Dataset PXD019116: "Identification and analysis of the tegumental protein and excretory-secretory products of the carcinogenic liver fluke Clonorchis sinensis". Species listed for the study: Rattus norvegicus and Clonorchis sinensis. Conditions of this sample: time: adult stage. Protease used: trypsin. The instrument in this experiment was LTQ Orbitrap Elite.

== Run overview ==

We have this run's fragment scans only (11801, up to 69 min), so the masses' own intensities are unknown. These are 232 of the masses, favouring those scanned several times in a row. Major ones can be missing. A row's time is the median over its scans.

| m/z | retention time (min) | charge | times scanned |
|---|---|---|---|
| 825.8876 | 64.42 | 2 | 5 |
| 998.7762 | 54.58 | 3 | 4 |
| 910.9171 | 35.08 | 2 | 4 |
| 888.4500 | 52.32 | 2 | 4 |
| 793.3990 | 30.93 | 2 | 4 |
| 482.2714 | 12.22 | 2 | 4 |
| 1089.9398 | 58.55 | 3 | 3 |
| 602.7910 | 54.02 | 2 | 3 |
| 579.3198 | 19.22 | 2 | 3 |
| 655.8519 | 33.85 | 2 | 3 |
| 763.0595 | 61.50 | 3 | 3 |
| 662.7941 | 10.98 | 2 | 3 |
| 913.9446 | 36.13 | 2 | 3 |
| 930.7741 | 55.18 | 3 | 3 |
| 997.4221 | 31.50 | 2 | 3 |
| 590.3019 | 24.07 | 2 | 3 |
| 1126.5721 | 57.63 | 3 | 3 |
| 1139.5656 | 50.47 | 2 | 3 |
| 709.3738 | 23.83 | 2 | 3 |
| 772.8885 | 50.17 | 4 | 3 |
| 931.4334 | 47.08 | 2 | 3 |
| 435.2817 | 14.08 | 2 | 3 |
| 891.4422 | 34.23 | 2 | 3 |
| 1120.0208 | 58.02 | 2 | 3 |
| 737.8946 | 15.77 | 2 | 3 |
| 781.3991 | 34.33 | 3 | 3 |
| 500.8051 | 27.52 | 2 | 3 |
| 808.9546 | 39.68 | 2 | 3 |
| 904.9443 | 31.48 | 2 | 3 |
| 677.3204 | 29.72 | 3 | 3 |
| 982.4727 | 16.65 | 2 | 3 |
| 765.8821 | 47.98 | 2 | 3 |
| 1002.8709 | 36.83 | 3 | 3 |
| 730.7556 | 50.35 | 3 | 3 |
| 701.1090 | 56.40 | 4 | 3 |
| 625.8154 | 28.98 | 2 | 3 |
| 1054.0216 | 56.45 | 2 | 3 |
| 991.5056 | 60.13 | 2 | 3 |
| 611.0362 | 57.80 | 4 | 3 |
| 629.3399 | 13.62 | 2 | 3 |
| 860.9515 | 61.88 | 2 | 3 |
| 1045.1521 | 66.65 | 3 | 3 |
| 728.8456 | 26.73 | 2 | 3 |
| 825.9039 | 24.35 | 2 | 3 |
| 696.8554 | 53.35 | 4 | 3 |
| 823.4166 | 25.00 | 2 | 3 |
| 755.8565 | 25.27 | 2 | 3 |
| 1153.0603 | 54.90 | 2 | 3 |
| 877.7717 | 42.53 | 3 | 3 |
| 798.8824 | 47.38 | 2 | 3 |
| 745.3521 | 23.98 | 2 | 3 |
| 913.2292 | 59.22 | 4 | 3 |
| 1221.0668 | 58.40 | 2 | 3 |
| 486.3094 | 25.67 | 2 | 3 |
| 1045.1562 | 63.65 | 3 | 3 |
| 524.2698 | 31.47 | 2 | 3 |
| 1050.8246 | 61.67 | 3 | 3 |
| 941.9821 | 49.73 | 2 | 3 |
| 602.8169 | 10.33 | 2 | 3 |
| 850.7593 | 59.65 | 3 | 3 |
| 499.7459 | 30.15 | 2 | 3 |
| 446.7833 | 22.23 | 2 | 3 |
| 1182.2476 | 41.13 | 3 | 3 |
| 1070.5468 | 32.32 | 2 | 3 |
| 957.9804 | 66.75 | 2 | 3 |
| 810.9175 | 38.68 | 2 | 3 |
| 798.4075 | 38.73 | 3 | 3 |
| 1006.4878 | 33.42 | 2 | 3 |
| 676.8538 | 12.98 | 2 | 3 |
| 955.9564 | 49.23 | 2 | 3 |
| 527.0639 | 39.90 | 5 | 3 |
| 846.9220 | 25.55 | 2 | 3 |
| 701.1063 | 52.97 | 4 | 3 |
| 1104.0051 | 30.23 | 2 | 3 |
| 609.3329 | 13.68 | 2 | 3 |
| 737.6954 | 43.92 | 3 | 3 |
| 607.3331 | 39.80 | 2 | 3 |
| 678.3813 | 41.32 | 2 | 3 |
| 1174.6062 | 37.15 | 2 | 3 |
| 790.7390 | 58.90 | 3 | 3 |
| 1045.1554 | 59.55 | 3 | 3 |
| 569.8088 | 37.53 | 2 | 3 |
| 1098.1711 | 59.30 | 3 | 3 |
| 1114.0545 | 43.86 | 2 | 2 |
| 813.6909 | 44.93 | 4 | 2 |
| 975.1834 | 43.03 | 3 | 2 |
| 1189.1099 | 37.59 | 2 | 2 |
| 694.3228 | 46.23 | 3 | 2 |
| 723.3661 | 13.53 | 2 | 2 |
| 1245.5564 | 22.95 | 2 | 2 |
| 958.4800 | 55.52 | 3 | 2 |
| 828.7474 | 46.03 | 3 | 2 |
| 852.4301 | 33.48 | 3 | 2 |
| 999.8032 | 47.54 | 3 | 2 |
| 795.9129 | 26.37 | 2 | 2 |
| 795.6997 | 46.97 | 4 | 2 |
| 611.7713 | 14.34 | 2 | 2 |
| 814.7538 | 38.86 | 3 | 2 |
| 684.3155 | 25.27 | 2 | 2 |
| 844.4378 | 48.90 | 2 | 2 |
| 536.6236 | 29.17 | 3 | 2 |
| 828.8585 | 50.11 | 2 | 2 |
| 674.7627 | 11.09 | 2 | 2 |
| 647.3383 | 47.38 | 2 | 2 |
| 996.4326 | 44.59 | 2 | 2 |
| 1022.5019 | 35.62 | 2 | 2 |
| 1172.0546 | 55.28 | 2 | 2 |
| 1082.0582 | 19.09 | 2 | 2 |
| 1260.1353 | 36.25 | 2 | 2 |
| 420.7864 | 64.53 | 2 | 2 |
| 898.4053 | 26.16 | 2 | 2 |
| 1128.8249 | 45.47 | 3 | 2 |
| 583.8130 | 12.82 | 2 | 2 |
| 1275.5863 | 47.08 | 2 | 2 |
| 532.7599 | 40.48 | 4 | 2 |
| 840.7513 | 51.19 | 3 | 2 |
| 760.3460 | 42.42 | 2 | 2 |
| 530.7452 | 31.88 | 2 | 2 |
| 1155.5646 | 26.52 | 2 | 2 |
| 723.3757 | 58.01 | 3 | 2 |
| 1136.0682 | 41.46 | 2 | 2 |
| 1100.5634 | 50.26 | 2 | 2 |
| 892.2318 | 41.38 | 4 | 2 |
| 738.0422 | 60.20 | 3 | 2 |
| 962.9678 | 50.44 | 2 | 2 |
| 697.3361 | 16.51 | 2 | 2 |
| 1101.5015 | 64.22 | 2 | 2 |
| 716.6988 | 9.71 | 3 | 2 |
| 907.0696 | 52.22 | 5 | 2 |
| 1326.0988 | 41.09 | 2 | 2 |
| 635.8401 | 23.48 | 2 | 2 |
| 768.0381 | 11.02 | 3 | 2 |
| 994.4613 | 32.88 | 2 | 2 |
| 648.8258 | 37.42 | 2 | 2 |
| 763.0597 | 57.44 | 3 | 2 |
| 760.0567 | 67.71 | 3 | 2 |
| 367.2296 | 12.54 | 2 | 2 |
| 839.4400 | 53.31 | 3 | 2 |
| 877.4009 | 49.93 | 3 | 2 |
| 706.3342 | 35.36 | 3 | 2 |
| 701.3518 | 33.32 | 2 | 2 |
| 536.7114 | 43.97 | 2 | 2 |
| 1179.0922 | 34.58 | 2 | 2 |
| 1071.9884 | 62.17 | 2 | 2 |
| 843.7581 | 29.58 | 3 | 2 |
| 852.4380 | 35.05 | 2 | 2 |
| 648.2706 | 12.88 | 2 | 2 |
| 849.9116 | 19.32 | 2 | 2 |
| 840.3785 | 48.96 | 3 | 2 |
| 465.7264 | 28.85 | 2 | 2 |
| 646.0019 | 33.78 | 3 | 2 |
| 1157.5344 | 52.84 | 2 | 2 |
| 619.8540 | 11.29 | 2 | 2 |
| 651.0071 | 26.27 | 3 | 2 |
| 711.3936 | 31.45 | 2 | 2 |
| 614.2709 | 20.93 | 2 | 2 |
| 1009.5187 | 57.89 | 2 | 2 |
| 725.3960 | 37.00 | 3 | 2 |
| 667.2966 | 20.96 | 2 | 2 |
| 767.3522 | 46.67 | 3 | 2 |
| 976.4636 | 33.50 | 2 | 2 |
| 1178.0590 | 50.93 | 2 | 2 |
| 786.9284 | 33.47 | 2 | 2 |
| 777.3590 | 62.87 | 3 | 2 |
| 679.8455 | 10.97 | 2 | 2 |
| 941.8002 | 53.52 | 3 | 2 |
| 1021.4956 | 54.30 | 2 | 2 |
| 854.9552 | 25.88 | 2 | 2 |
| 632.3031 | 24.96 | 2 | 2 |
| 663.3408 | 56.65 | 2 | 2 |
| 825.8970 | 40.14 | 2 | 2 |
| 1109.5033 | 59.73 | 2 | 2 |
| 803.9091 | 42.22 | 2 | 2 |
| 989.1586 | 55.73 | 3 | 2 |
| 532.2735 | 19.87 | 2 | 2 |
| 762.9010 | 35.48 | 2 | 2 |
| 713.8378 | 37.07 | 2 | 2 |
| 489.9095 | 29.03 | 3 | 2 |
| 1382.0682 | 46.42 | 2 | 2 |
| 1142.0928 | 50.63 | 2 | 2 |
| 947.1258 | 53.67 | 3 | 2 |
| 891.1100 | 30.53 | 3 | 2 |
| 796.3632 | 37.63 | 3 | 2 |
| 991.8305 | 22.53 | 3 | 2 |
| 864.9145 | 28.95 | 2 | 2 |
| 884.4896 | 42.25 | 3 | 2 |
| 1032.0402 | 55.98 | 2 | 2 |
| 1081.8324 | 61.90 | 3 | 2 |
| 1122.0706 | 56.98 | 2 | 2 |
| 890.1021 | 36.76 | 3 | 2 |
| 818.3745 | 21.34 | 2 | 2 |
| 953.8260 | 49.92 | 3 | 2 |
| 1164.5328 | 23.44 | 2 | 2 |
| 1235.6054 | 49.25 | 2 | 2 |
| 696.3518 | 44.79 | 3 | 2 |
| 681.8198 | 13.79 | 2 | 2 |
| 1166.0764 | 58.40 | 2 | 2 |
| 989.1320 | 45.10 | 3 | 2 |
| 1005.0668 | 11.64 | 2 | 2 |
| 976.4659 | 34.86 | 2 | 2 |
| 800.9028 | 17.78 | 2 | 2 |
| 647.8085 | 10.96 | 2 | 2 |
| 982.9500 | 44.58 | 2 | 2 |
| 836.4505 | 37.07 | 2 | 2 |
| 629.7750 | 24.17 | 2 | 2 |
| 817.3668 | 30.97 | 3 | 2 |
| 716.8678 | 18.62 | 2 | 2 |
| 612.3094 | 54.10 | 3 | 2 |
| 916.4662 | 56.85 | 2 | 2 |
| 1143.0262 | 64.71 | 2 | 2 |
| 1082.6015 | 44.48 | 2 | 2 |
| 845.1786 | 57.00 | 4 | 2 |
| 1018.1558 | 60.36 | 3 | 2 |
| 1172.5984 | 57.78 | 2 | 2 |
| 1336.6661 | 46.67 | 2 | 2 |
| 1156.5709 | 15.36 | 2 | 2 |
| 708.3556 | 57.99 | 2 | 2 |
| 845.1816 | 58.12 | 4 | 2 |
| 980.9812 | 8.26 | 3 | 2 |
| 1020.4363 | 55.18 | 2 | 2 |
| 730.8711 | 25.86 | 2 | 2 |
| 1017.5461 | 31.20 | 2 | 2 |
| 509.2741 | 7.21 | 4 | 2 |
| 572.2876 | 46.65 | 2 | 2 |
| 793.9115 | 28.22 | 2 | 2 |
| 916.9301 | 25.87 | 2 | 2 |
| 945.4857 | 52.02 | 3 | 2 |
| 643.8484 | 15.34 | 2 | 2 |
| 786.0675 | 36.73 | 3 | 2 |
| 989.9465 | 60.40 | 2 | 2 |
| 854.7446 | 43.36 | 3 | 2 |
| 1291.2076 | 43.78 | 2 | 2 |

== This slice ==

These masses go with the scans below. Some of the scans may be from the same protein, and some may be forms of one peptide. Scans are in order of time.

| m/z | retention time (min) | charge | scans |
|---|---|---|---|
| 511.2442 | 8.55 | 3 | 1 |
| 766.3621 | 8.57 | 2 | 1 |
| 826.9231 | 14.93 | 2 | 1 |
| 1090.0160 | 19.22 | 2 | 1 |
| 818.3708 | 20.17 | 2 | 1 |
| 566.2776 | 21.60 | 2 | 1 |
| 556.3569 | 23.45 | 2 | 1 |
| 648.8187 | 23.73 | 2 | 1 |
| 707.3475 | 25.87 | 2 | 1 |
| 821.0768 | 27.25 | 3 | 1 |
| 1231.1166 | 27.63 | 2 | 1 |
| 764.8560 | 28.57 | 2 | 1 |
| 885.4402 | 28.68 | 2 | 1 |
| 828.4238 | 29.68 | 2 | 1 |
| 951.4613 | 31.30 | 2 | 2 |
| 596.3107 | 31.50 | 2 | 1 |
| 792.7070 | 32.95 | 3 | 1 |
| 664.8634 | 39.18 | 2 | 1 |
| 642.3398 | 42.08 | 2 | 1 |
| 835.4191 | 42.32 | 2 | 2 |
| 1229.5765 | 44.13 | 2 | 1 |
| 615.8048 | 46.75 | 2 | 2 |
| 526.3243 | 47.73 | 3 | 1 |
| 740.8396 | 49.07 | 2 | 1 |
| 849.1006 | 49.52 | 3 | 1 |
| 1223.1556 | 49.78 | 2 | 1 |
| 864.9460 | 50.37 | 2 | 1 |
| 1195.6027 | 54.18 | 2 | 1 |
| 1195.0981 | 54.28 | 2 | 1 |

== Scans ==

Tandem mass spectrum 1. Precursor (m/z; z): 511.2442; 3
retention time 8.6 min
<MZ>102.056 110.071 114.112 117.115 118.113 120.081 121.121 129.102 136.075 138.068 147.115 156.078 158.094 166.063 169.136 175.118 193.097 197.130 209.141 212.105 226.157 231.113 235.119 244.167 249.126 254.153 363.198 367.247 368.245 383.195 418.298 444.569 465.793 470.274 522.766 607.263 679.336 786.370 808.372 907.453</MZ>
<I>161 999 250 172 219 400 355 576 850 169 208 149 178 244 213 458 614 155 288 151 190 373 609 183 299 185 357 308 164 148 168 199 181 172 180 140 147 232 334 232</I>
Peak annotations: 175.118 (y(1)), 363.198 (y(3)), 679.336 (y(6)), 808.372 (y(7)), 907.453 (y(8)), 522.766 (y(9) 2+), 158.094 (y(1)-NH3), 607.263 (b(5)-H2O), 102.056 (a(1)), 249.126 (a(2)), 110.071 (imm H), 120.081 (imm F)
Peptide call: EFNPHVESTQTSR (confidence 99%)
From: Formiminoglutamase (CLF_106198, G7YES7)

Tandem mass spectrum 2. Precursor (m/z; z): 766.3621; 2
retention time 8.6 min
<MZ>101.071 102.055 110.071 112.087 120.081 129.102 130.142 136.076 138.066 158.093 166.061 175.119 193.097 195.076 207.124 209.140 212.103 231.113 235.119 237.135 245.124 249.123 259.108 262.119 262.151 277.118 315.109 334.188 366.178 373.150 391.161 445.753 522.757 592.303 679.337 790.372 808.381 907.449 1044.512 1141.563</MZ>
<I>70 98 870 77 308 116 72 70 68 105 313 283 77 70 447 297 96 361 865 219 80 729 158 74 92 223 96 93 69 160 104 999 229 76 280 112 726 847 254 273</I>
Same neutral mass as scan 1, in a different charge state and at about the same time. Shared peaks include that scan's y(1), y(6), y(7), y(8) and y(9) 2+.
Peak annotations: 175.119 (y(1)), 262.151 (y(2)), 592.303 (y(5)), 679.337 (y(6)), 808.381 (y(7)), 907.449 (y(8)), 1044.512 (y(9)), 522.757 (y(9) 2+), 1141.563 (y(10)), 277.118 (b(2)), 391.161 (b(3)), 158.093 (y(1)-NH3), 245.124 (y(2)-NH3), 790.372 (y(7)-H2O), 259.108 (b(2)-H2O), 373.150 (b(3)-H2O), 102.055 (a(1)), 249.123 (a(2)), 207.124 (internal PH-CO), 209.140 (internal HV-CO), 212.103 (internal NP), 235.119 (internal PH), 237.135 (internal HV), 262.119 (internal FN), 334.188 (internal PHV), 366.178 (internal HVE), 101.071 (imm Q), 110.071 (imm H), 112.087 (imm R-NH3), 120.081 (imm F)
Peptide call: EFNPHVESTQTSR (confidence 99%)
From: Formiminoglutamase (CLF_106198, G7YES7)

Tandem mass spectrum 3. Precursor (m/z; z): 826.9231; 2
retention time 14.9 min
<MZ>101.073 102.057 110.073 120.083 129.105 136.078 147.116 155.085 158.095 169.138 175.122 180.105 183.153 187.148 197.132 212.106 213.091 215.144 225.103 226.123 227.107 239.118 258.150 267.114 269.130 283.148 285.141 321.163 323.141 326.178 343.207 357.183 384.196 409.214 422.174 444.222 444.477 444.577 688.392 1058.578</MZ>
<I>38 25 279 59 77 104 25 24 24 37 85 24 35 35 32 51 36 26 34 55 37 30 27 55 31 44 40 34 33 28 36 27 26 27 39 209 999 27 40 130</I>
Peak annotations: no ion series assigned
Peptide call: no confident match

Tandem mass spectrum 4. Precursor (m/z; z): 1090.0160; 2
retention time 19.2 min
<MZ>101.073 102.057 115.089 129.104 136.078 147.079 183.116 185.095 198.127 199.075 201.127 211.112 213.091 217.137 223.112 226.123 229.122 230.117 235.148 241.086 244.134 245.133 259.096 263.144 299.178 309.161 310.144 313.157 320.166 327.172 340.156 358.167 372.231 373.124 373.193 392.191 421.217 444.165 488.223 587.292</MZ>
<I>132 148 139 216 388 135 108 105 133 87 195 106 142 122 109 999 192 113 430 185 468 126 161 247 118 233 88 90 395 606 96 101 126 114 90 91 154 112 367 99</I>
Peak annotations: no ion series assigned
Peptide call: unassigned

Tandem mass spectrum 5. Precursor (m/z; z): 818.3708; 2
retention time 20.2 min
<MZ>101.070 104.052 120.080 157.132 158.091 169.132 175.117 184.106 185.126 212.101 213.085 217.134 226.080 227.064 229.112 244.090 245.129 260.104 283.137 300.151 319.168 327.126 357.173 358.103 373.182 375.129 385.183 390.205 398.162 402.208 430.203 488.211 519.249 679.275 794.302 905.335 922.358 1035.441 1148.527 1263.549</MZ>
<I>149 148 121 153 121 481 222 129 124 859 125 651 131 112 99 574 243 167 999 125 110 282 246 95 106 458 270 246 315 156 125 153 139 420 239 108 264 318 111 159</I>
Peak annotations: 175.117 (y(1)), 319.168 (y(3)), 390.205 (y(4)), 519.249 (y(5)), 679.275 (y(6)), 794.302 (y(7)), 922.358 (y(8)), 1035.441 (y(9)), 1148.527 (y(10)), 1263.549 (y(11)), 245.129 (b(2)), 488.211 (b(4)), 158.091 (y(1)-NH3), 373.182 (y(4)-NH3), 905.335 (y(8)-NH3), 217.134 (a(2)), 357.173 (internal QDI), 375.129 (internal MQD), 101.070 (imm Q), 104.052 (imm M)
Peptide call: IMQDILQDC(cam)EASGR (confidence 99%)
From: Formiminoglutamase (CLF_106198, G7YES7)

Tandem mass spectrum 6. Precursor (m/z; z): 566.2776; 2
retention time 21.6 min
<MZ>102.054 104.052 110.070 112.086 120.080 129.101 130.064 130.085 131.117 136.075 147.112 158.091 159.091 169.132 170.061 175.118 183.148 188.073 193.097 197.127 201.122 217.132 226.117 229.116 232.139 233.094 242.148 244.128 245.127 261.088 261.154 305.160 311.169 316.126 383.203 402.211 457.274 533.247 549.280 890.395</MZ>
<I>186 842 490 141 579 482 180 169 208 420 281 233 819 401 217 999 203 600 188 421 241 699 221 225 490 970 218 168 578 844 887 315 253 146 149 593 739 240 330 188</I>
Peak annotations: 147.112 (y(1)), 261.154 (y(2)), 457.274 (y(4)), 261.088 (b(2)), 129.101 (y(1)-H2O), 130.085 (y(1)-NH3), 244.128 (y(2)-NH3), 233.094 (a(2)), 311.169 (internal PVN), 102.054 (imm E), 104.052 (imm M), 159.091 (imm W)
Peptide call: MEVEWPVNK (confidence 98%)
From: Uncharacterized protein (CSKR_110861, A0A8T1MT32)

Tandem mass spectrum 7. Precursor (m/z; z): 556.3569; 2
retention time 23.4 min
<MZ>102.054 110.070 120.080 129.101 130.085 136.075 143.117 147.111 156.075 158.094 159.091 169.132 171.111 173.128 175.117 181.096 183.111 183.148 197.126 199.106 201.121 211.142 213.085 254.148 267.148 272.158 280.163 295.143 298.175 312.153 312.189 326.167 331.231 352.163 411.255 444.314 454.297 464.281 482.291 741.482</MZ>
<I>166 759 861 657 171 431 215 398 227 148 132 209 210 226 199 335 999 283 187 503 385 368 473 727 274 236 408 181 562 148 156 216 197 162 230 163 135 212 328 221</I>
Peak annotations: 147.111 (y(1)), 331.231 (y(3)), 444.314 (y(4)), 741.482 (y(7)), 201.121 (b(2)), 272.158 (b(3)), 129.101 (y(1)-H2O), 130.085 (y(1)-NH3), 183.111 (b(2)-H2O), 254.148 (b(3)-H2O), 173.128 (a(2)), 280.163 (internal VPT-H2O), 298.175 (internal VPT), 411.255 (internal PTVI), 482.291 (internal PTVIA)
Peptide call: ISAVPTVIAIK (confidence 99%)
From: Thioredoxin 2 (CSKR_108317, A0A8T1MRZ8)

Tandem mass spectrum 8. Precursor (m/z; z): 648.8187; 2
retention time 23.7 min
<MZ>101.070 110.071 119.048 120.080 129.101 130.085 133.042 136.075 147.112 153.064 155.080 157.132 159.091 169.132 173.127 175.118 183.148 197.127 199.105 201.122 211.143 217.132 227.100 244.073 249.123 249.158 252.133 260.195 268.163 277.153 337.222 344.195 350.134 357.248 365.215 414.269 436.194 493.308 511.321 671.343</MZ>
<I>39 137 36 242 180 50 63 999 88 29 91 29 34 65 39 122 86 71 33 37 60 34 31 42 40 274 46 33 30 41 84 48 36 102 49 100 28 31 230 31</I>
Peak annotations: 147.112 (y(1)), 260.195 (y(2)), 357.248 (y(3)), 414.269 (y(4)), 511.321 (y(5)), 277.153 (b(2)), 129.101 (y(1)-H2O), 130.085 (y(1)-NH3), 249.158 (a(2)), 155.080 (internal PG), 173.127 (internal LS-CO), 183.148 (internal PL-CO), 201.122 (internal LS), 211.143 (internal PL), 252.133 (internal PGP), 268.163 (internal GPL), 350.134 (internal SDF), 365.215 (internal PGPL), 120.080 (imm F), 133.042 (imm C(cam)), 136.075 (imm Y)
Peptide call: YLSDFC(cam)PGPLK (confidence 99%)
From: Saposin B-type domain-containing protein (CLF_112758, G7YWY1)

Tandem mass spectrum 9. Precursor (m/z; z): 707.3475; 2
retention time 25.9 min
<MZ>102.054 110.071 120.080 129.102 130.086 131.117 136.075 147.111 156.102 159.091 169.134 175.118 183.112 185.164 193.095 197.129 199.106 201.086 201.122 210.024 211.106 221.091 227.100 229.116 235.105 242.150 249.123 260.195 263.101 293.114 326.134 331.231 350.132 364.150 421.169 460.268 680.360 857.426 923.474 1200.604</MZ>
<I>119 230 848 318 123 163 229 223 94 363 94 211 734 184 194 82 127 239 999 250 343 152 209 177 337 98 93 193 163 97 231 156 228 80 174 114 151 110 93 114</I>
Peak annotations: 147.111 (y(1)), 260.195 (y(2)), 331.231 (y(3)), 460.268 (y(4)), 680.360 (y(6)), 923.474 (y(9)), 229.116 (b(2)), 129.102 (y(1)-H2O), 130.086 (y(1)-NH3), 211.106 (b(2)-H2O), 326.134 (b(3)-H2O), 102.054 (a(1)), 201.122 (a(2)), 193.095 (internal GY-CO), 201.086 (internal EA), 221.091 (internal GY), 235.105 (internal DF-CO), 263.101 (internal DF), 350.132 (internal GYE), 364.150 (internal YEA), 421.169 (internal GYEA), 120.080 (imm F), 136.075 (imm Y)
Peptide call: EVDFGSVGYEAIK (confidence 99%)
From: Uncharacterized protein (CSKR_110861, A0A8T1MT32)

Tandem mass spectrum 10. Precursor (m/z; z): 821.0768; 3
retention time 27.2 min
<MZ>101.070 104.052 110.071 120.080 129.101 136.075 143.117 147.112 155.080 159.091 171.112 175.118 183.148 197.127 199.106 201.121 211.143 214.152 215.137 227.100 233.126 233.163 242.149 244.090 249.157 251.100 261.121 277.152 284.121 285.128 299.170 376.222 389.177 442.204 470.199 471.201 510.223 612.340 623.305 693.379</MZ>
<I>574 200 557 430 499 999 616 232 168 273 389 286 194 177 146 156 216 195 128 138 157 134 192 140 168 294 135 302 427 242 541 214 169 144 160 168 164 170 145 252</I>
Peak annotations: 147.112 (y(1)), 612.340 (y(5)), 171.112 (b(2)), 299.170 (b(3)), 129.101 (y(1)-H2O), 143.117 (a(2)), 101.070 (imm Q), 110.071 (imm H), 136.075 (imm Y)
Peptide call: GIQLVDYGSTGSSNLEEVHNTLK (confidence 50%)
From: Formiminoglutamase (CLF_106198, G7YES7), if the peptide is right

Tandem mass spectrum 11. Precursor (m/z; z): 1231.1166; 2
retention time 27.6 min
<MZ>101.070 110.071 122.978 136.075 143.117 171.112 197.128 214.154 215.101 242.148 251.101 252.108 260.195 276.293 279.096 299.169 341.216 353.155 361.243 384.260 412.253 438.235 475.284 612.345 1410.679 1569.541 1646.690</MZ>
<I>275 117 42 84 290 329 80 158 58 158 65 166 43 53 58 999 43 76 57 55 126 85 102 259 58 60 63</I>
Peak annotations: 260.195 (y(2)), 361.243 (y(3)), 475.284 (y(4)), 612.345 (y(5)), 171.112 (b(2)), 299.169 (b(3)), 412.253 (b(4)), 1410.679 (y(13)-NH3), 143.117 (a(2)), 384.260 (a(4)), 214.154 (internal IQ-CO), 215.101 (internal VD), 242.148 (internal IQ), 251.101 (internal DY-CO), 252.108 (internal HN), 279.096 (internal DY), 341.216 (internal QLV), 353.155 (internal HNT), 101.070 (imm Q), 110.071 (imm H), 136.075 (imm Y)
Peptide call: GIQLVDYGSTGSSNLEEVHNTLK (confidence 90%)
From: Formiminoglutamase (CLF_106198, G7YES7)

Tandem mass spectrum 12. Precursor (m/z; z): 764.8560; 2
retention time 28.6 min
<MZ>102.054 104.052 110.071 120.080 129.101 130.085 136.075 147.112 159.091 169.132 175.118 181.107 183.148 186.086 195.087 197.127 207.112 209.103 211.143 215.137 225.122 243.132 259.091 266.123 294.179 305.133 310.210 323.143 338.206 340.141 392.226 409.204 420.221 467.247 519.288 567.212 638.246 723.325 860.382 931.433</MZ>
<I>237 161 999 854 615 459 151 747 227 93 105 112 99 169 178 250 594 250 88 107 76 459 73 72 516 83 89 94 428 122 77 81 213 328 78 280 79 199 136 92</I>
Peak annotations: 147.112 (y(1)), 294.179 (y(2)), 409.204 (y(3)), 723.325 (y(6)), 860.382 (y(7)), 225.122 (b(2)), 338.206 (b(3)), 467.247 (b(4)), 129.101 (y(1)-H2O), 130.085 (y(1)-NH3), 207.112 (b(2)-H2O), 197.127 (a(2)), 310.210 (a(3)), 181.107 (internal AH-CO), 186.086 (internal GQ), 195.087 (internal HG), 209.103 (internal AH), 215.137 (internal LE-CO), 243.132 (internal LE), 266.123 (internal AHG), 323.143 (internal HGQ), 340.141 (internal MAH), 102.054 (imm E), 104.052 (imm M), 110.071 (imm H), 120.080 (imm F)
Peptide call: (pyro)-QLLEMAHGQEDFK (confidence 99%)
From: Formiminoglutamase (CLF_106198, G7YES7)

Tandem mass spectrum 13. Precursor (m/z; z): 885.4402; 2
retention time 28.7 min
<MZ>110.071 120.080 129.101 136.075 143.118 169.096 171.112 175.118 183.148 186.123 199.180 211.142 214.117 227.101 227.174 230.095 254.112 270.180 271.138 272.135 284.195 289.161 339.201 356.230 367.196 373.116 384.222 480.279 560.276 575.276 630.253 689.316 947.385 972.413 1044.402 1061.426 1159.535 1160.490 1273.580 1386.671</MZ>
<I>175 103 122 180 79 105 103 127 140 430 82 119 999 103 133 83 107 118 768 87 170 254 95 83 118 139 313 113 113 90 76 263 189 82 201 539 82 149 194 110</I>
Peak annotations: 289.161 (y(2)), 560.276 (y(5)), 689.316 (y(6)), 1061.426 (y(9)), 1160.490 (y(10)), 1273.580 (y(11)), 1386.671 (y(12)), 214.117 (b(2)), 271.138 (b(3)), 384.222 (b(4)), 272.135 (y(2)-NH3), 1044.402 (y(9)-NH3), 254.112 (b(3)-NH3), 367.196 (b(4)-NH3), 480.279 (b(5)-NH3), 186.123 (a(2)), 356.230 (a(4)), 143.118 (internal GL-CO), 171.112 (internal GL), 199.180 (internal LI-CO), 227.174 (internal LI), 270.180 (internal VGL), 284.195 (internal GLI), 373.116 (internal PC(cam)D)
Peptide call: NVGLILVPC(cam)DEGVDRN (confidence 99%)
From: Formiminoglutamase (CLF_106198, G7YES7)

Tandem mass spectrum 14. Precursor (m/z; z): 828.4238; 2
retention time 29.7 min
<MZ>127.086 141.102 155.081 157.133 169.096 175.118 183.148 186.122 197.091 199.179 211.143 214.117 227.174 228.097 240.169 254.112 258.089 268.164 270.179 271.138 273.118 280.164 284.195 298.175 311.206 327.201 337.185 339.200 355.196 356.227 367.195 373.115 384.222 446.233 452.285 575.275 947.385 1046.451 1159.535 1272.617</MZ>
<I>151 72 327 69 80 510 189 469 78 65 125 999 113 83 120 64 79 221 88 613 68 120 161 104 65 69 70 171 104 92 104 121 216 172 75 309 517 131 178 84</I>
Compared with scan 13, this peptide measures about 114.03 Da lighter. The peaks in common include scan 13's b(2), b(3) and b(4). Moved by the same mass: scan 13's y(5) to 446.233 (y(4) here), y(6) to 575.275 (y(5) here), y(9) to 947.385 (y(8) here), y(10) to 1046.451 (y(9) here), y(11) to 1159.535 (y(10) here).
Peak annotations: 175.118 (y(1)), 446.233 (y(4)), 575.275 (y(5)), 947.385 (y(8)), 1046.451 (y(9)), 1159.535 (y(10)), 1272.617 (y(11)), 214.117 (b(2)), 271.138 (b(3)), 384.222 (b(4)), 273.118 (y(2)-NH3), 197.091 (b(2)-NH3), 254.112 (b(3)-NH3), 367.195 (b(4)-NH3), 186.122 (a(2)), 356.227 (a(4)), 199.179 (internal LI-CO), 227.174 (internal LI), 258.089 (internal PC(cam)), 270.179 (internal VGL), 284.195 (internal GLI), 373.115 (internal PC(cam)D)
Peptide call: NVGLILVPC(cam)DEGVDR (confidence 99%)
From: Formiminoglutamase (CLF_106198, G7YES7)

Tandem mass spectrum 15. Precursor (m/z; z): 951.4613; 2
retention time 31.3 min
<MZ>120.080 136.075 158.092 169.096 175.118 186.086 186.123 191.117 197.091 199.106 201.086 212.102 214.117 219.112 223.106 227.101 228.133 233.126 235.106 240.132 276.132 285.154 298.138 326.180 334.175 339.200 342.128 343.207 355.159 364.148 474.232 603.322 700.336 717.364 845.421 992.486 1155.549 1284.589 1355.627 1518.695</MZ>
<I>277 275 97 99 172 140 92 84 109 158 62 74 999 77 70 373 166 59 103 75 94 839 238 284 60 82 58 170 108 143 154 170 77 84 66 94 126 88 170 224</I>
Peak annotations: 175.118 (y(1)), 343.207 (y(3)), 603.322 (y(5)), 717.364 (y(6)), 845.421 (y(7)), 992.486 (y(8)), 1155.549 (y(9)), 1284.589 (y(10)), 1355.627 (y(11)), 1518.695 (y(12)), 214.117 (b(2)), 285.154 (b(3)), 158.092 (y(1)-NH3), 326.180 (y(3)-NH3), 700.336 (y(6)-NH3), 197.091 (b(2)-NH3), 186.123 (a(2)), 169.096 (internal PA), 186.086 (internal NA), 201.086 (internal AE), 212.102 (internal NP), 235.106 (internal YA), 276.132 (internal FQ), 334.175 (internal AVY), 364.148 (internal YAE), 120.080 (imm F), 136.075 (imm Y)
Peptide call: VNAVYAEYFQNPYPAR (confidence 99%)
From: 2-iminobutanoate/2-iminopropanoate deaminase (CSKR_103824, A0A3R7FDG9)

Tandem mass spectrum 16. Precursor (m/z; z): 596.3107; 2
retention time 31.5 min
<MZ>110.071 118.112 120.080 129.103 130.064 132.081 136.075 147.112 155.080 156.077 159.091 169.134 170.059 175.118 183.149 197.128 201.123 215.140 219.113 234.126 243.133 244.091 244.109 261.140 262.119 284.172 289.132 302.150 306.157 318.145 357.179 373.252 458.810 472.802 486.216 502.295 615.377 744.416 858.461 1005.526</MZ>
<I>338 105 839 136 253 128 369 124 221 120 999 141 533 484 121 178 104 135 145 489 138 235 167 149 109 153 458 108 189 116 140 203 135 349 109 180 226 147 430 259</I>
Peak annotations: 175.118 (y(1)), 373.252 (y(3)), 502.295 (y(4)), 615.377 (y(5)), 744.416 (y(6)), 858.461 (y(7)), 1005.526 (y(8)), 306.157 (a(2)), 486.216 (internal NELE), 120.080 (imm F), 159.091 (imm W)
Peptide call: WFNELEVVR (confidence 99%)
From: Uncharacterized protein (CSKR_110861, A0A8T1MT32)

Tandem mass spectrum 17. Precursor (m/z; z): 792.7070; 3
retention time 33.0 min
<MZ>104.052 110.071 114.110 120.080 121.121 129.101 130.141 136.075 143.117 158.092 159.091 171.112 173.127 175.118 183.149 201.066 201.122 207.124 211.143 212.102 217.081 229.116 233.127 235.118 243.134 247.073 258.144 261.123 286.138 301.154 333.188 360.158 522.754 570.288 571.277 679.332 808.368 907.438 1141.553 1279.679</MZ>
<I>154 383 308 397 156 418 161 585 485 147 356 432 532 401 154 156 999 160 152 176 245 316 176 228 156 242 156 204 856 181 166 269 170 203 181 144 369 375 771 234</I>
Compared with scan 1, this peptide measures about 844.39 Da heavier. Shared peaks include that scan's y(1), y(6), y(7), y(8) and y(9) 2+.
Peak annotations: 175.118 (y(1)), 679.332 (y(6)), 808.368 (y(7)), 907.438 (y(8)), 522.754 (y(9) 2+), 1141.553 (y(10)), 571.277 (y(10) 2+), 171.112 (b(2)), 286.138 (b(3)), 158.092 (y(1)-NH3), 143.117 (a(2)), 258.144 (a(3)), 173.127 (internal IS-CO), 201.122 (internal IS), 207.124 (internal PH-CO), 212.102 (internal NP), 217.081 (internal SE), 229.116 (internal DL), 235.118 (internal PH), 247.073 (internal MD), 360.158 (internal DLM), 104.052 (imm M), 110.071 (imm H), 120.080 (imm F)
Peptide call: AVDLMDISEFNPHVESTQTSR (confidence 90%)
From: Formiminoglutamase (CLF_106198, G7YES7)

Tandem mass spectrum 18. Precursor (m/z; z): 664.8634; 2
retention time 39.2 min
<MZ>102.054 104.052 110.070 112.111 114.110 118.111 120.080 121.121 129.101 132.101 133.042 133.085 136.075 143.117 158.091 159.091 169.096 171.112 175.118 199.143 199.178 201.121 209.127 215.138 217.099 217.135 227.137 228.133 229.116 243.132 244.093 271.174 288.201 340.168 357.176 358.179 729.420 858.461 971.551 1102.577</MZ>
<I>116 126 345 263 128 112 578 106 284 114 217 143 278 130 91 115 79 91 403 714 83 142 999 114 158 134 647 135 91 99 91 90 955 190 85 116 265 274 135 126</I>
Peak annotations: no ion series assigned
Peptide call: no confident match

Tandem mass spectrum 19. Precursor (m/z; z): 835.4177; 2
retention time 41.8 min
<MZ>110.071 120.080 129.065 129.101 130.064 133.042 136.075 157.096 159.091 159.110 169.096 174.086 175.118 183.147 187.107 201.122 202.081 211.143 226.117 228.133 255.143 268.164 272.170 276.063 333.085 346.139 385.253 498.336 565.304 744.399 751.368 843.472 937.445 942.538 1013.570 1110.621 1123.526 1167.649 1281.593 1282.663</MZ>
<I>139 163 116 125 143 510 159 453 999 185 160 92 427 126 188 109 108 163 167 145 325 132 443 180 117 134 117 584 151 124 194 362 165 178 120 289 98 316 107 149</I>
Peak annotations: 175.118 (y(1)), 272.170 (y(2)), 385.253 (y(3)), 498.336 (y(4)), 744.399 (y(6)), 843.472 (y(7)), 942.538 (y(8)), 1013.570 (y(9)), 1110.621 (y(10)), 1167.649 (y(11)), 1282.663 (y(12)), 157.096 (b(2)), 228.133 (b(3)), 255.143 (y(2)-NH3), 129.101 (a(2)), 129.065 (internal GA), 169.096 (internal PA), 183.147 (internal LP-CO), 211.143 (internal LP), 226.117 (internal GPA), 268.164 (internal PAV), 276.063 (internal C(cam)D), 333.085 (internal C(cam)DG), 346.139 (internal VMD), 133.042 (imm C(cam))
Peptide call: VGAC(cam)DGPAVVMDLLPR (confidence 99%)
From: Formiminoglutamase (CLF_106198, G7YES7)

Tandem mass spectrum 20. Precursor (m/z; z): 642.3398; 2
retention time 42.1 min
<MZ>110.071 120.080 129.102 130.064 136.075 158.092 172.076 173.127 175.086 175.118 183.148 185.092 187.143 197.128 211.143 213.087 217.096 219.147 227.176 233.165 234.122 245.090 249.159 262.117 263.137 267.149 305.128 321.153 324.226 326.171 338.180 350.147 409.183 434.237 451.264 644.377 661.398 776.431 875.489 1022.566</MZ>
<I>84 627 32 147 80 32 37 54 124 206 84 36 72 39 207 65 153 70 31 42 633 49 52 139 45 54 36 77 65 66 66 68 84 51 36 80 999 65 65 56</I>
Peak annotations: 175.118 (y(1)), 338.180 (y(2)), 451.264 (y(3)), 661.398 (y(5)), 776.431 (y(6)), 875.489 (y(7)), 1022.566 (y(8)), 262.117 (b(2)), 409.183 (b(3)), 158.092 (y(1)-NH3), 321.153 (y(2)-NH3), 434.237 (y(3)-NH3), 644.377 (y(5)-NH3), 245.090 (b(2)-NH3), 234.122 (a(2)), 183.148 (internal PL-CO), 185.092 (internal DP-CO), 211.143 (internal PL), 213.087 (internal DP), 227.176 (internal LL), 324.226 (internal PLL), 326.171 (internal DPL), 120.080 (imm F), 136.075 (imm Y)
Peptide call: NFFVDPLLYR (confidence 99%)
From: Uncharacterized protein (CSKR_110861, A0A8T1MT32)

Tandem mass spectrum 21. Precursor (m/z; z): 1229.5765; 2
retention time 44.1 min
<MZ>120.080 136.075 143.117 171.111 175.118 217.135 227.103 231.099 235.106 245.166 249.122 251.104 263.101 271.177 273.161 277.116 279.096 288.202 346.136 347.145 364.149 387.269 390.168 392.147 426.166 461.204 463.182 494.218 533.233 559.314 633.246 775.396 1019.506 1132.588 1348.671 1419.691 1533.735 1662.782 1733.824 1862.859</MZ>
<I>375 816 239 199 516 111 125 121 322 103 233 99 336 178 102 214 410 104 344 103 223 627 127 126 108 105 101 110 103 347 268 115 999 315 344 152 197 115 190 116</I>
Peak annotations: 175.118 (y(1)), 288.202 (y(2)), 387.269 (y(3)), 559.314 (y(5)), 775.396 (y(7)), 1019.506 (y(9)), 1132.588 (y(10)), 1348.671 (y(12)), 1419.691 (y(13)), 1533.735 (y(14)), 1662.782 (y(15)), 1733.824 (y(16)), 1862.859 (y(17)), 171.111 (b(2)), 271.177 (y(2)-NH3), 143.117 (a(2)), 235.106 (internal FS), 249.122 (internal FE-CO), 263.101 (internal DF), 277.116 (internal FE), 279.096 (internal YD), 346.136 (internal FSE-H2O), 364.149 (internal FSE), 426.166 (internal YDF), 463.182 (internal DFEA), 633.246 (internal PFSEGD), 120.080 (imm F), 136.075 (imm Y)
Peptide call: GLYDFEAENASELPFSEGDVIR (confidence 99%)
From: Endophilin-A (CLF_105417, G7YPA3)

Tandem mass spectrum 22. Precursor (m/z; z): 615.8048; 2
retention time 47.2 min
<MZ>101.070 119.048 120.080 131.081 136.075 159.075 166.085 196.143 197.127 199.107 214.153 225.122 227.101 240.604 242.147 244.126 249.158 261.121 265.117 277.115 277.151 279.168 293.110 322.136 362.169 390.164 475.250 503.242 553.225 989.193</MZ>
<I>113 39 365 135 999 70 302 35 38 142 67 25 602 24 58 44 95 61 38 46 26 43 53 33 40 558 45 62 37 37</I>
Peak annotations: no ion series assigned
Peptide call: no reliable match

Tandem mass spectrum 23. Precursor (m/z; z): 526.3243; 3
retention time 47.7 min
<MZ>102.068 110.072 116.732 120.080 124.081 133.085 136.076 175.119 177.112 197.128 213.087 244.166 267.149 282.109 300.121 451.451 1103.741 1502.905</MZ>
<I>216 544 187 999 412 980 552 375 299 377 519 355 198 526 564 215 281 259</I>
Peak annotations: no ion series assigned
Peptide call: no reliable match

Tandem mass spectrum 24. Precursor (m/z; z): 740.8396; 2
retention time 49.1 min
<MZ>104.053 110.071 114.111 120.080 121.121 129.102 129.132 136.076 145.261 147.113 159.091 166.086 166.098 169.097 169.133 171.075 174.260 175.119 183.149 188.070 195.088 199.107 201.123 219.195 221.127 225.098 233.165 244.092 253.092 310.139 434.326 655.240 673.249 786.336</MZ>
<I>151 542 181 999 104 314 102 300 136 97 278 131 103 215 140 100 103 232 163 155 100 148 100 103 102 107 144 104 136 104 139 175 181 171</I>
Peak annotations: no ion series assigned
Peptide call: unidentified

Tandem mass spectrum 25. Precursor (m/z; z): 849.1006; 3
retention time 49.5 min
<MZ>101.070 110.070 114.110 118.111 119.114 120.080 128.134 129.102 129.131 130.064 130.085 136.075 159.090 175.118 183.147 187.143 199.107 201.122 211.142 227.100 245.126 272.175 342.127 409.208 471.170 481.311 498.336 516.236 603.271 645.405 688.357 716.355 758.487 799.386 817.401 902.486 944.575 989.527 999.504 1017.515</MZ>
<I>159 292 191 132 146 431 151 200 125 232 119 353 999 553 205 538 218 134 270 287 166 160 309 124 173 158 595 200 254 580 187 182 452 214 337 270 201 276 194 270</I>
Peak annotations: 175.118 (y(1)), 498.336 (y(4)), 645.405 (y(5)), 758.487 (y(6)), 944.575 (y(7)), 516.236 (b(4)), 603.271 (b(5)), 716.355 (b(6)), 817.401 (b(7)), 409.208 (b(7) 2+), 1017.515 (b(9)), 481.311 (y(4)-NH3), 799.386 (b(7)-H2O), 999.504 (b(9)-H2O), 688.357 (a(6)), 989.527 (a(9)), 183.147 (internal PL-CO), 199.107 (internal PE-CO), 201.122 (internal SI), 211.142 (internal PL), 227.100 (internal PE), 245.126 (internal FP), 342.127 (internal PED), 471.170 (internal PEDE), 120.080 (imm F), 159.090 (imm W)
Peptide call: RTEESITLSPEDENWIFPLIR (confidence 99%)
From: Uncharacterized protein (CSKR_110861, A0A8T1MT32)

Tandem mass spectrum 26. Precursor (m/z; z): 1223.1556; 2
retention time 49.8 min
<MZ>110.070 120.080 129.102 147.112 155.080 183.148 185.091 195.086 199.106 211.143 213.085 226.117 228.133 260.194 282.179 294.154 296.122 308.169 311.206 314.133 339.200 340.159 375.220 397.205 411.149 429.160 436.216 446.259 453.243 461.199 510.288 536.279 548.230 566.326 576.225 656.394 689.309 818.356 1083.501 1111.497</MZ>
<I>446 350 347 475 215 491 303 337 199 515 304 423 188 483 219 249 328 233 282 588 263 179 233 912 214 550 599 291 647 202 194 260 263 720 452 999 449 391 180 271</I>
Peak annotations: 147.112 (y(1)), 260.194 (y(2)), 375.220 (y(3)), 446.259 (y(4)), 656.394 (y(6)), 213.085 (b(2)), 314.133 (b(3)), 429.160 (b(4)), 576.225 (b(5)), 689.309 (b(6)), 818.356 (b(7)), 1111.497 (b(10)), 129.102 (y(1)-H2O), 296.122 (b(3)-H2O), 411.149 (b(4)-H2O), 185.091 (a(2)), 548.230 (a(5)), 1083.501 (a(10)), 155.080 (internal PG), 183.148 (internal IP-CO), 195.086 (internal GH), 199.106 (internal PT), 211.143 (internal IP), 226.117 (internal PGA), 228.133 (internal IN), 282.179 (internal PLA), 294.154 (internal VGH), 308.169 (internal GHI), 339.200 (internal IPGA), 397.205 (internal PLAD), 453.243 (internal PGAIN), 461.199 (internal PTDF), 510.288 (internal PLADL), 566.326 (internal PGAINI), 110.070 (imm H), 120.080 (imm F)
Peptide call: DPTDFLEVGHIPGAINIPLADLK (confidence 99%)
From: Thiosulfate sulfurtransferase/rhodanese-like domain-containing protein 3 (CSKR_200389, A0A8T1MDX2)

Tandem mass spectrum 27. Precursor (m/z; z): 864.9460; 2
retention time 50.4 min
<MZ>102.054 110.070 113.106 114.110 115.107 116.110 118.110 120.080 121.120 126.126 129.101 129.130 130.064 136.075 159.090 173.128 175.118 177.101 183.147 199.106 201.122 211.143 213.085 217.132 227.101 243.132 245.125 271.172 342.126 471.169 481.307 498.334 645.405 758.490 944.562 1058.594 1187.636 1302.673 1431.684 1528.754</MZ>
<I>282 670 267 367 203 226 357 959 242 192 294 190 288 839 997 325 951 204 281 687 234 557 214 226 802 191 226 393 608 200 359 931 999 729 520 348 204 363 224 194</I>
Against scan 25, this peptide measures about 816.40 Da lighter. Recurring here: that scan's y(1), y(4), y(5), y(6) and y(7).
Peak annotations: 175.118 (y(1)), 498.334 (y(4)), 645.405 (y(5)), 758.490 (y(6)), 944.562 (y(7)), 1058.594 (y(8)), 1187.636 (y(9)), 1302.673 (y(10)), 1528.754 (y(12)), 201.122 (b(2)), 271.172 (y(2)-NH3), 481.307 (y(4)-NH3), 173.128 (a(2)), 183.147 (internal PL-CO), 199.106 (internal PE-CO), 211.143 (internal PL), 217.132 (internal FP-CO), 227.101 (internal PE), 245.125 (internal FP), 342.126 (internal PED), 471.169 (internal PEDE), 102.054 (imm E), 120.080 (imm F), 159.090 (imm W)
Peptide call: LSPEDENWIFPLIR (confidence 99%)
From: Uncharacterized protein (CSKR_110861, A0A8T1MT32)

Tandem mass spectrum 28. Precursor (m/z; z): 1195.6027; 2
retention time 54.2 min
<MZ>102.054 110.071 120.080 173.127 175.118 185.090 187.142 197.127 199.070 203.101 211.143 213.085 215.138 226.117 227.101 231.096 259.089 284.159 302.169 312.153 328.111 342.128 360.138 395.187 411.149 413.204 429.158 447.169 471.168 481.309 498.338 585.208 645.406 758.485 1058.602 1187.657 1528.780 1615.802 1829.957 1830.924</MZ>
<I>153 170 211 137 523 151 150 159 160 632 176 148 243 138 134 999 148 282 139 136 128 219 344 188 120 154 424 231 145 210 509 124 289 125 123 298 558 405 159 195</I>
Peak annotations: 175.118 (y(1)), 498.338 (y(4)), 645.406 (y(5)), 758.485 (y(6)), 1058.602 (y(8)), 1187.657 (y(9)), 1528.780 (y(12)), 1615.802 (y(13)), 1829.957 (y(15)), 231.096 (b(2)), 360.138 (b(3)), 447.169 (b(4)), 481.309 (y(4)-NH3), 213.085 (b(2)-H2O), 342.128 (b(3)-H2O), 429.158 (b(4)-H2O), 203.101 (a(2)), 185.090 (internal SP), 187.142 (internal IT-CO), 197.127 (internal IT-H2O), 211.143 (internal PL), 215.138 (internal IT), 227.101 (internal PE), 259.089 (internal EE), 284.159 (internal SIT-H2O), 302.169 (internal SIT), 471.168 (internal PEDE), 585.208 (internal PEDEN), 102.054 (imm E), 120.080 (imm F)
Peptide call: TEESITLSPEDENWIFPLIR at M+1 (confidence 99%)
From: Uncharacterized protein (CSKR_110861, A0A8T1MT32)

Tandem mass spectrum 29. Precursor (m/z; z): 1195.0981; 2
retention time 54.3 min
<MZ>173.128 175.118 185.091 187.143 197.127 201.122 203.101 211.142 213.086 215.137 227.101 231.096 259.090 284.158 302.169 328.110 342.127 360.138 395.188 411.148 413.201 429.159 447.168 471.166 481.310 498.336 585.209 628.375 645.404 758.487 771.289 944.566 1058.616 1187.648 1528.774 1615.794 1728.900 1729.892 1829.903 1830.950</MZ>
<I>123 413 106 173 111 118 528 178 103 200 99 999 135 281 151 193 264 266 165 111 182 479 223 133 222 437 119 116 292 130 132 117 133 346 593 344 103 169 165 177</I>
Against scan 25, the neutral mass is about 156.10 Da lighter. The peaks in common include that scan's y(1), y(4), y(5), y(6) and y(7). Shifted by that mass: that scan's b(4) to 360.138 (b(3) here), b(5) to 447.168 (b(4) here).
Peak annotations: 175.118 (y(1)), 498.336 (y(4)), 645.404 (y(5)), 758.487 (y(6)), 944.566 (y(7)), 1058.616 (y(8)), 1187.648 (y(9)), 1528.774 (y(12)), 1615.794 (y(13)), 231.096 (b(2)), 360.138 (b(3)), 447.168 (b(4)), 481.310 (y(4)-NH3), 628.375 (y(5)-NH3), 213.086 (b(2)-H2O), 342.127 (b(3)-H2O), 429.159 (b(4)-H2O), 203.101 (a(2)), 173.128 (internal SI-CO), 185.091 (internal SP), 187.143 (internal IT-CO), 197.127 (internal IT-H2O), 201.122 (internal SI), 211.142 (internal PL), 215.137 (internal IT), 227.101 (internal PE), 259.090 (internal EE), 284.158 (internal SIT-H2O), 302.169 (internal SIT), 471.166 (internal PEDE), 585.209 (internal PEDEN), 771.289 (internal PEDENW)
Peptide call: TEESITLSPEDENWIFPLIR (confidence 99%)
From: Uncharacterized protein (CSKR_110861, A0A8T1MT32)

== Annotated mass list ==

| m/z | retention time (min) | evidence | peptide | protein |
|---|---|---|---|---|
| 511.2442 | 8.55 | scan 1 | EFNPHVESTQTSR | Formiminoglutamase (G7YES7) |
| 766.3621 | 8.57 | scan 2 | EFNPHVESTQTSR | Formiminoglutamase (G7YES7) |
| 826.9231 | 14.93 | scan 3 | unknown | - |
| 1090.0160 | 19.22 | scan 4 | unknown | - |
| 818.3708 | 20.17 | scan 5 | IMQDILQDC(cam)EASGR | Formiminoglutamase (G7YES7) |
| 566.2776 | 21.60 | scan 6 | MEVEWPVNK | Uncharacterized protein (A0A8T1MT32) |
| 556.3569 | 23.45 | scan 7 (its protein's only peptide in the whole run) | ISAVPTVIAIK | Thioredoxin 2 (A0A8T1MRZ8) (rests on one peptide) |
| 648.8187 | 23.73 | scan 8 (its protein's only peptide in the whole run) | YLSDFC(cam)PGPLK | Saposin B-type domain-containing protein (G7YWY1) (rests on one peptide) |
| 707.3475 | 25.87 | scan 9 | EVDFGSVGYEAIK | Uncharacterized protein (A0A8T1MT32) |
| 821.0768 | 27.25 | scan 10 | GIQLVDYGSTGSSNLEEVHNTLK (only a guess) | Formiminoglutamase (G7YES7), if the peptide is right |
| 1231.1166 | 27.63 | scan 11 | GIQLVDYGSTGSSNLEEVHNTLK | Formiminoglutamase (G7YES7) |
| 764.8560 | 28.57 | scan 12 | (pyro)-QLLEMAHGQEDFK | Formiminoglutamase (G7YES7) |
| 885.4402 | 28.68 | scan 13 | NVGLILVPC(cam)DEGVDRN | Formiminoglutamase (G7YES7) |
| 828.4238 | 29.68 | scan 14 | NVGLILVPC(cam)DEGVDR | Formiminoglutamase (G7YES7) |
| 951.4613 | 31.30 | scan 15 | VNAVYAEYFQNPYPAR | 2-iminobutanoate/2-iminopropanoate deaminase (A0A3R7FDG9) |
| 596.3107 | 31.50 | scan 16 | WFNELEVVR | Uncharacterized protein (A0A8T1MT32) |
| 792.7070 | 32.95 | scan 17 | AVDLMDISEFNPHVESTQTSR | Formiminoglutamase (G7YES7) |
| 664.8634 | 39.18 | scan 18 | unknown | - |
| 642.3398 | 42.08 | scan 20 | NFFVDPLLYR | Uncharacterized protein (A0A8T1MT32) |
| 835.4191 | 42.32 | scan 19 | VGAC(cam)DGPAVVMDLLPR | Formiminoglutamase (G7YES7) |
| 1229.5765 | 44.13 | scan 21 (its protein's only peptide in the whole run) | GLYDFEAENASELPFSEGDVIR | Endophilin-A (G7YPA3) (rests on one peptide) |
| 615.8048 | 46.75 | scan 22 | unknown | - |
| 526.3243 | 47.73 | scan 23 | unknown | - |
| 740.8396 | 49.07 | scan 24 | unknown | - |
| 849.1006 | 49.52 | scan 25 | RTEESITLSPEDENWIFPLIR | Uncharacterized protein (A0A8T1MT32) |
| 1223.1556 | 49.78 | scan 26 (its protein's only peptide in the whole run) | DPTDFLEVGHIPGAINIPLADLK | Thiosulfate sulfurtransferase/rhodanese-like domain-containing protein 3 (A0A8T1MDX2) (rests on one peptide) |
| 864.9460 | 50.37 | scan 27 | LSPEDENWIFPLIR | Uncharacterized protein (A0A8T1MT32) |
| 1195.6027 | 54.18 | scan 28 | TEESITLSPEDENWIFPLIR at M+1 | Uncharacterized protein (A0A8T1MT32) |
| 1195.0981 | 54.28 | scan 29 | TEESITLSPEDENWIFPLIR | Uncharacterized protein (A0A8T1MT32) |

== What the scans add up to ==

- Scans 1, 2, 5, 11, 12, 13, 14, 17 and 19: 8 peptides of Formiminoglutamase (CLF_106198, G7YES7). These scans cover residues 29-44, 48-63, 80-102, 181-193, 244-257 and 301-321 of its 339 residues. Scan 10 may belong here too.
- Scans 6, 9, 16, 20, 25, 27, 28 and 29: 7 peptides of Uncharacterized protein (CSKR_110861, A0A8T1MT32). These scans cover residues 309-329, 617-625, 916-928, 1029-1038 and 1132-1140 of its 1426 residues.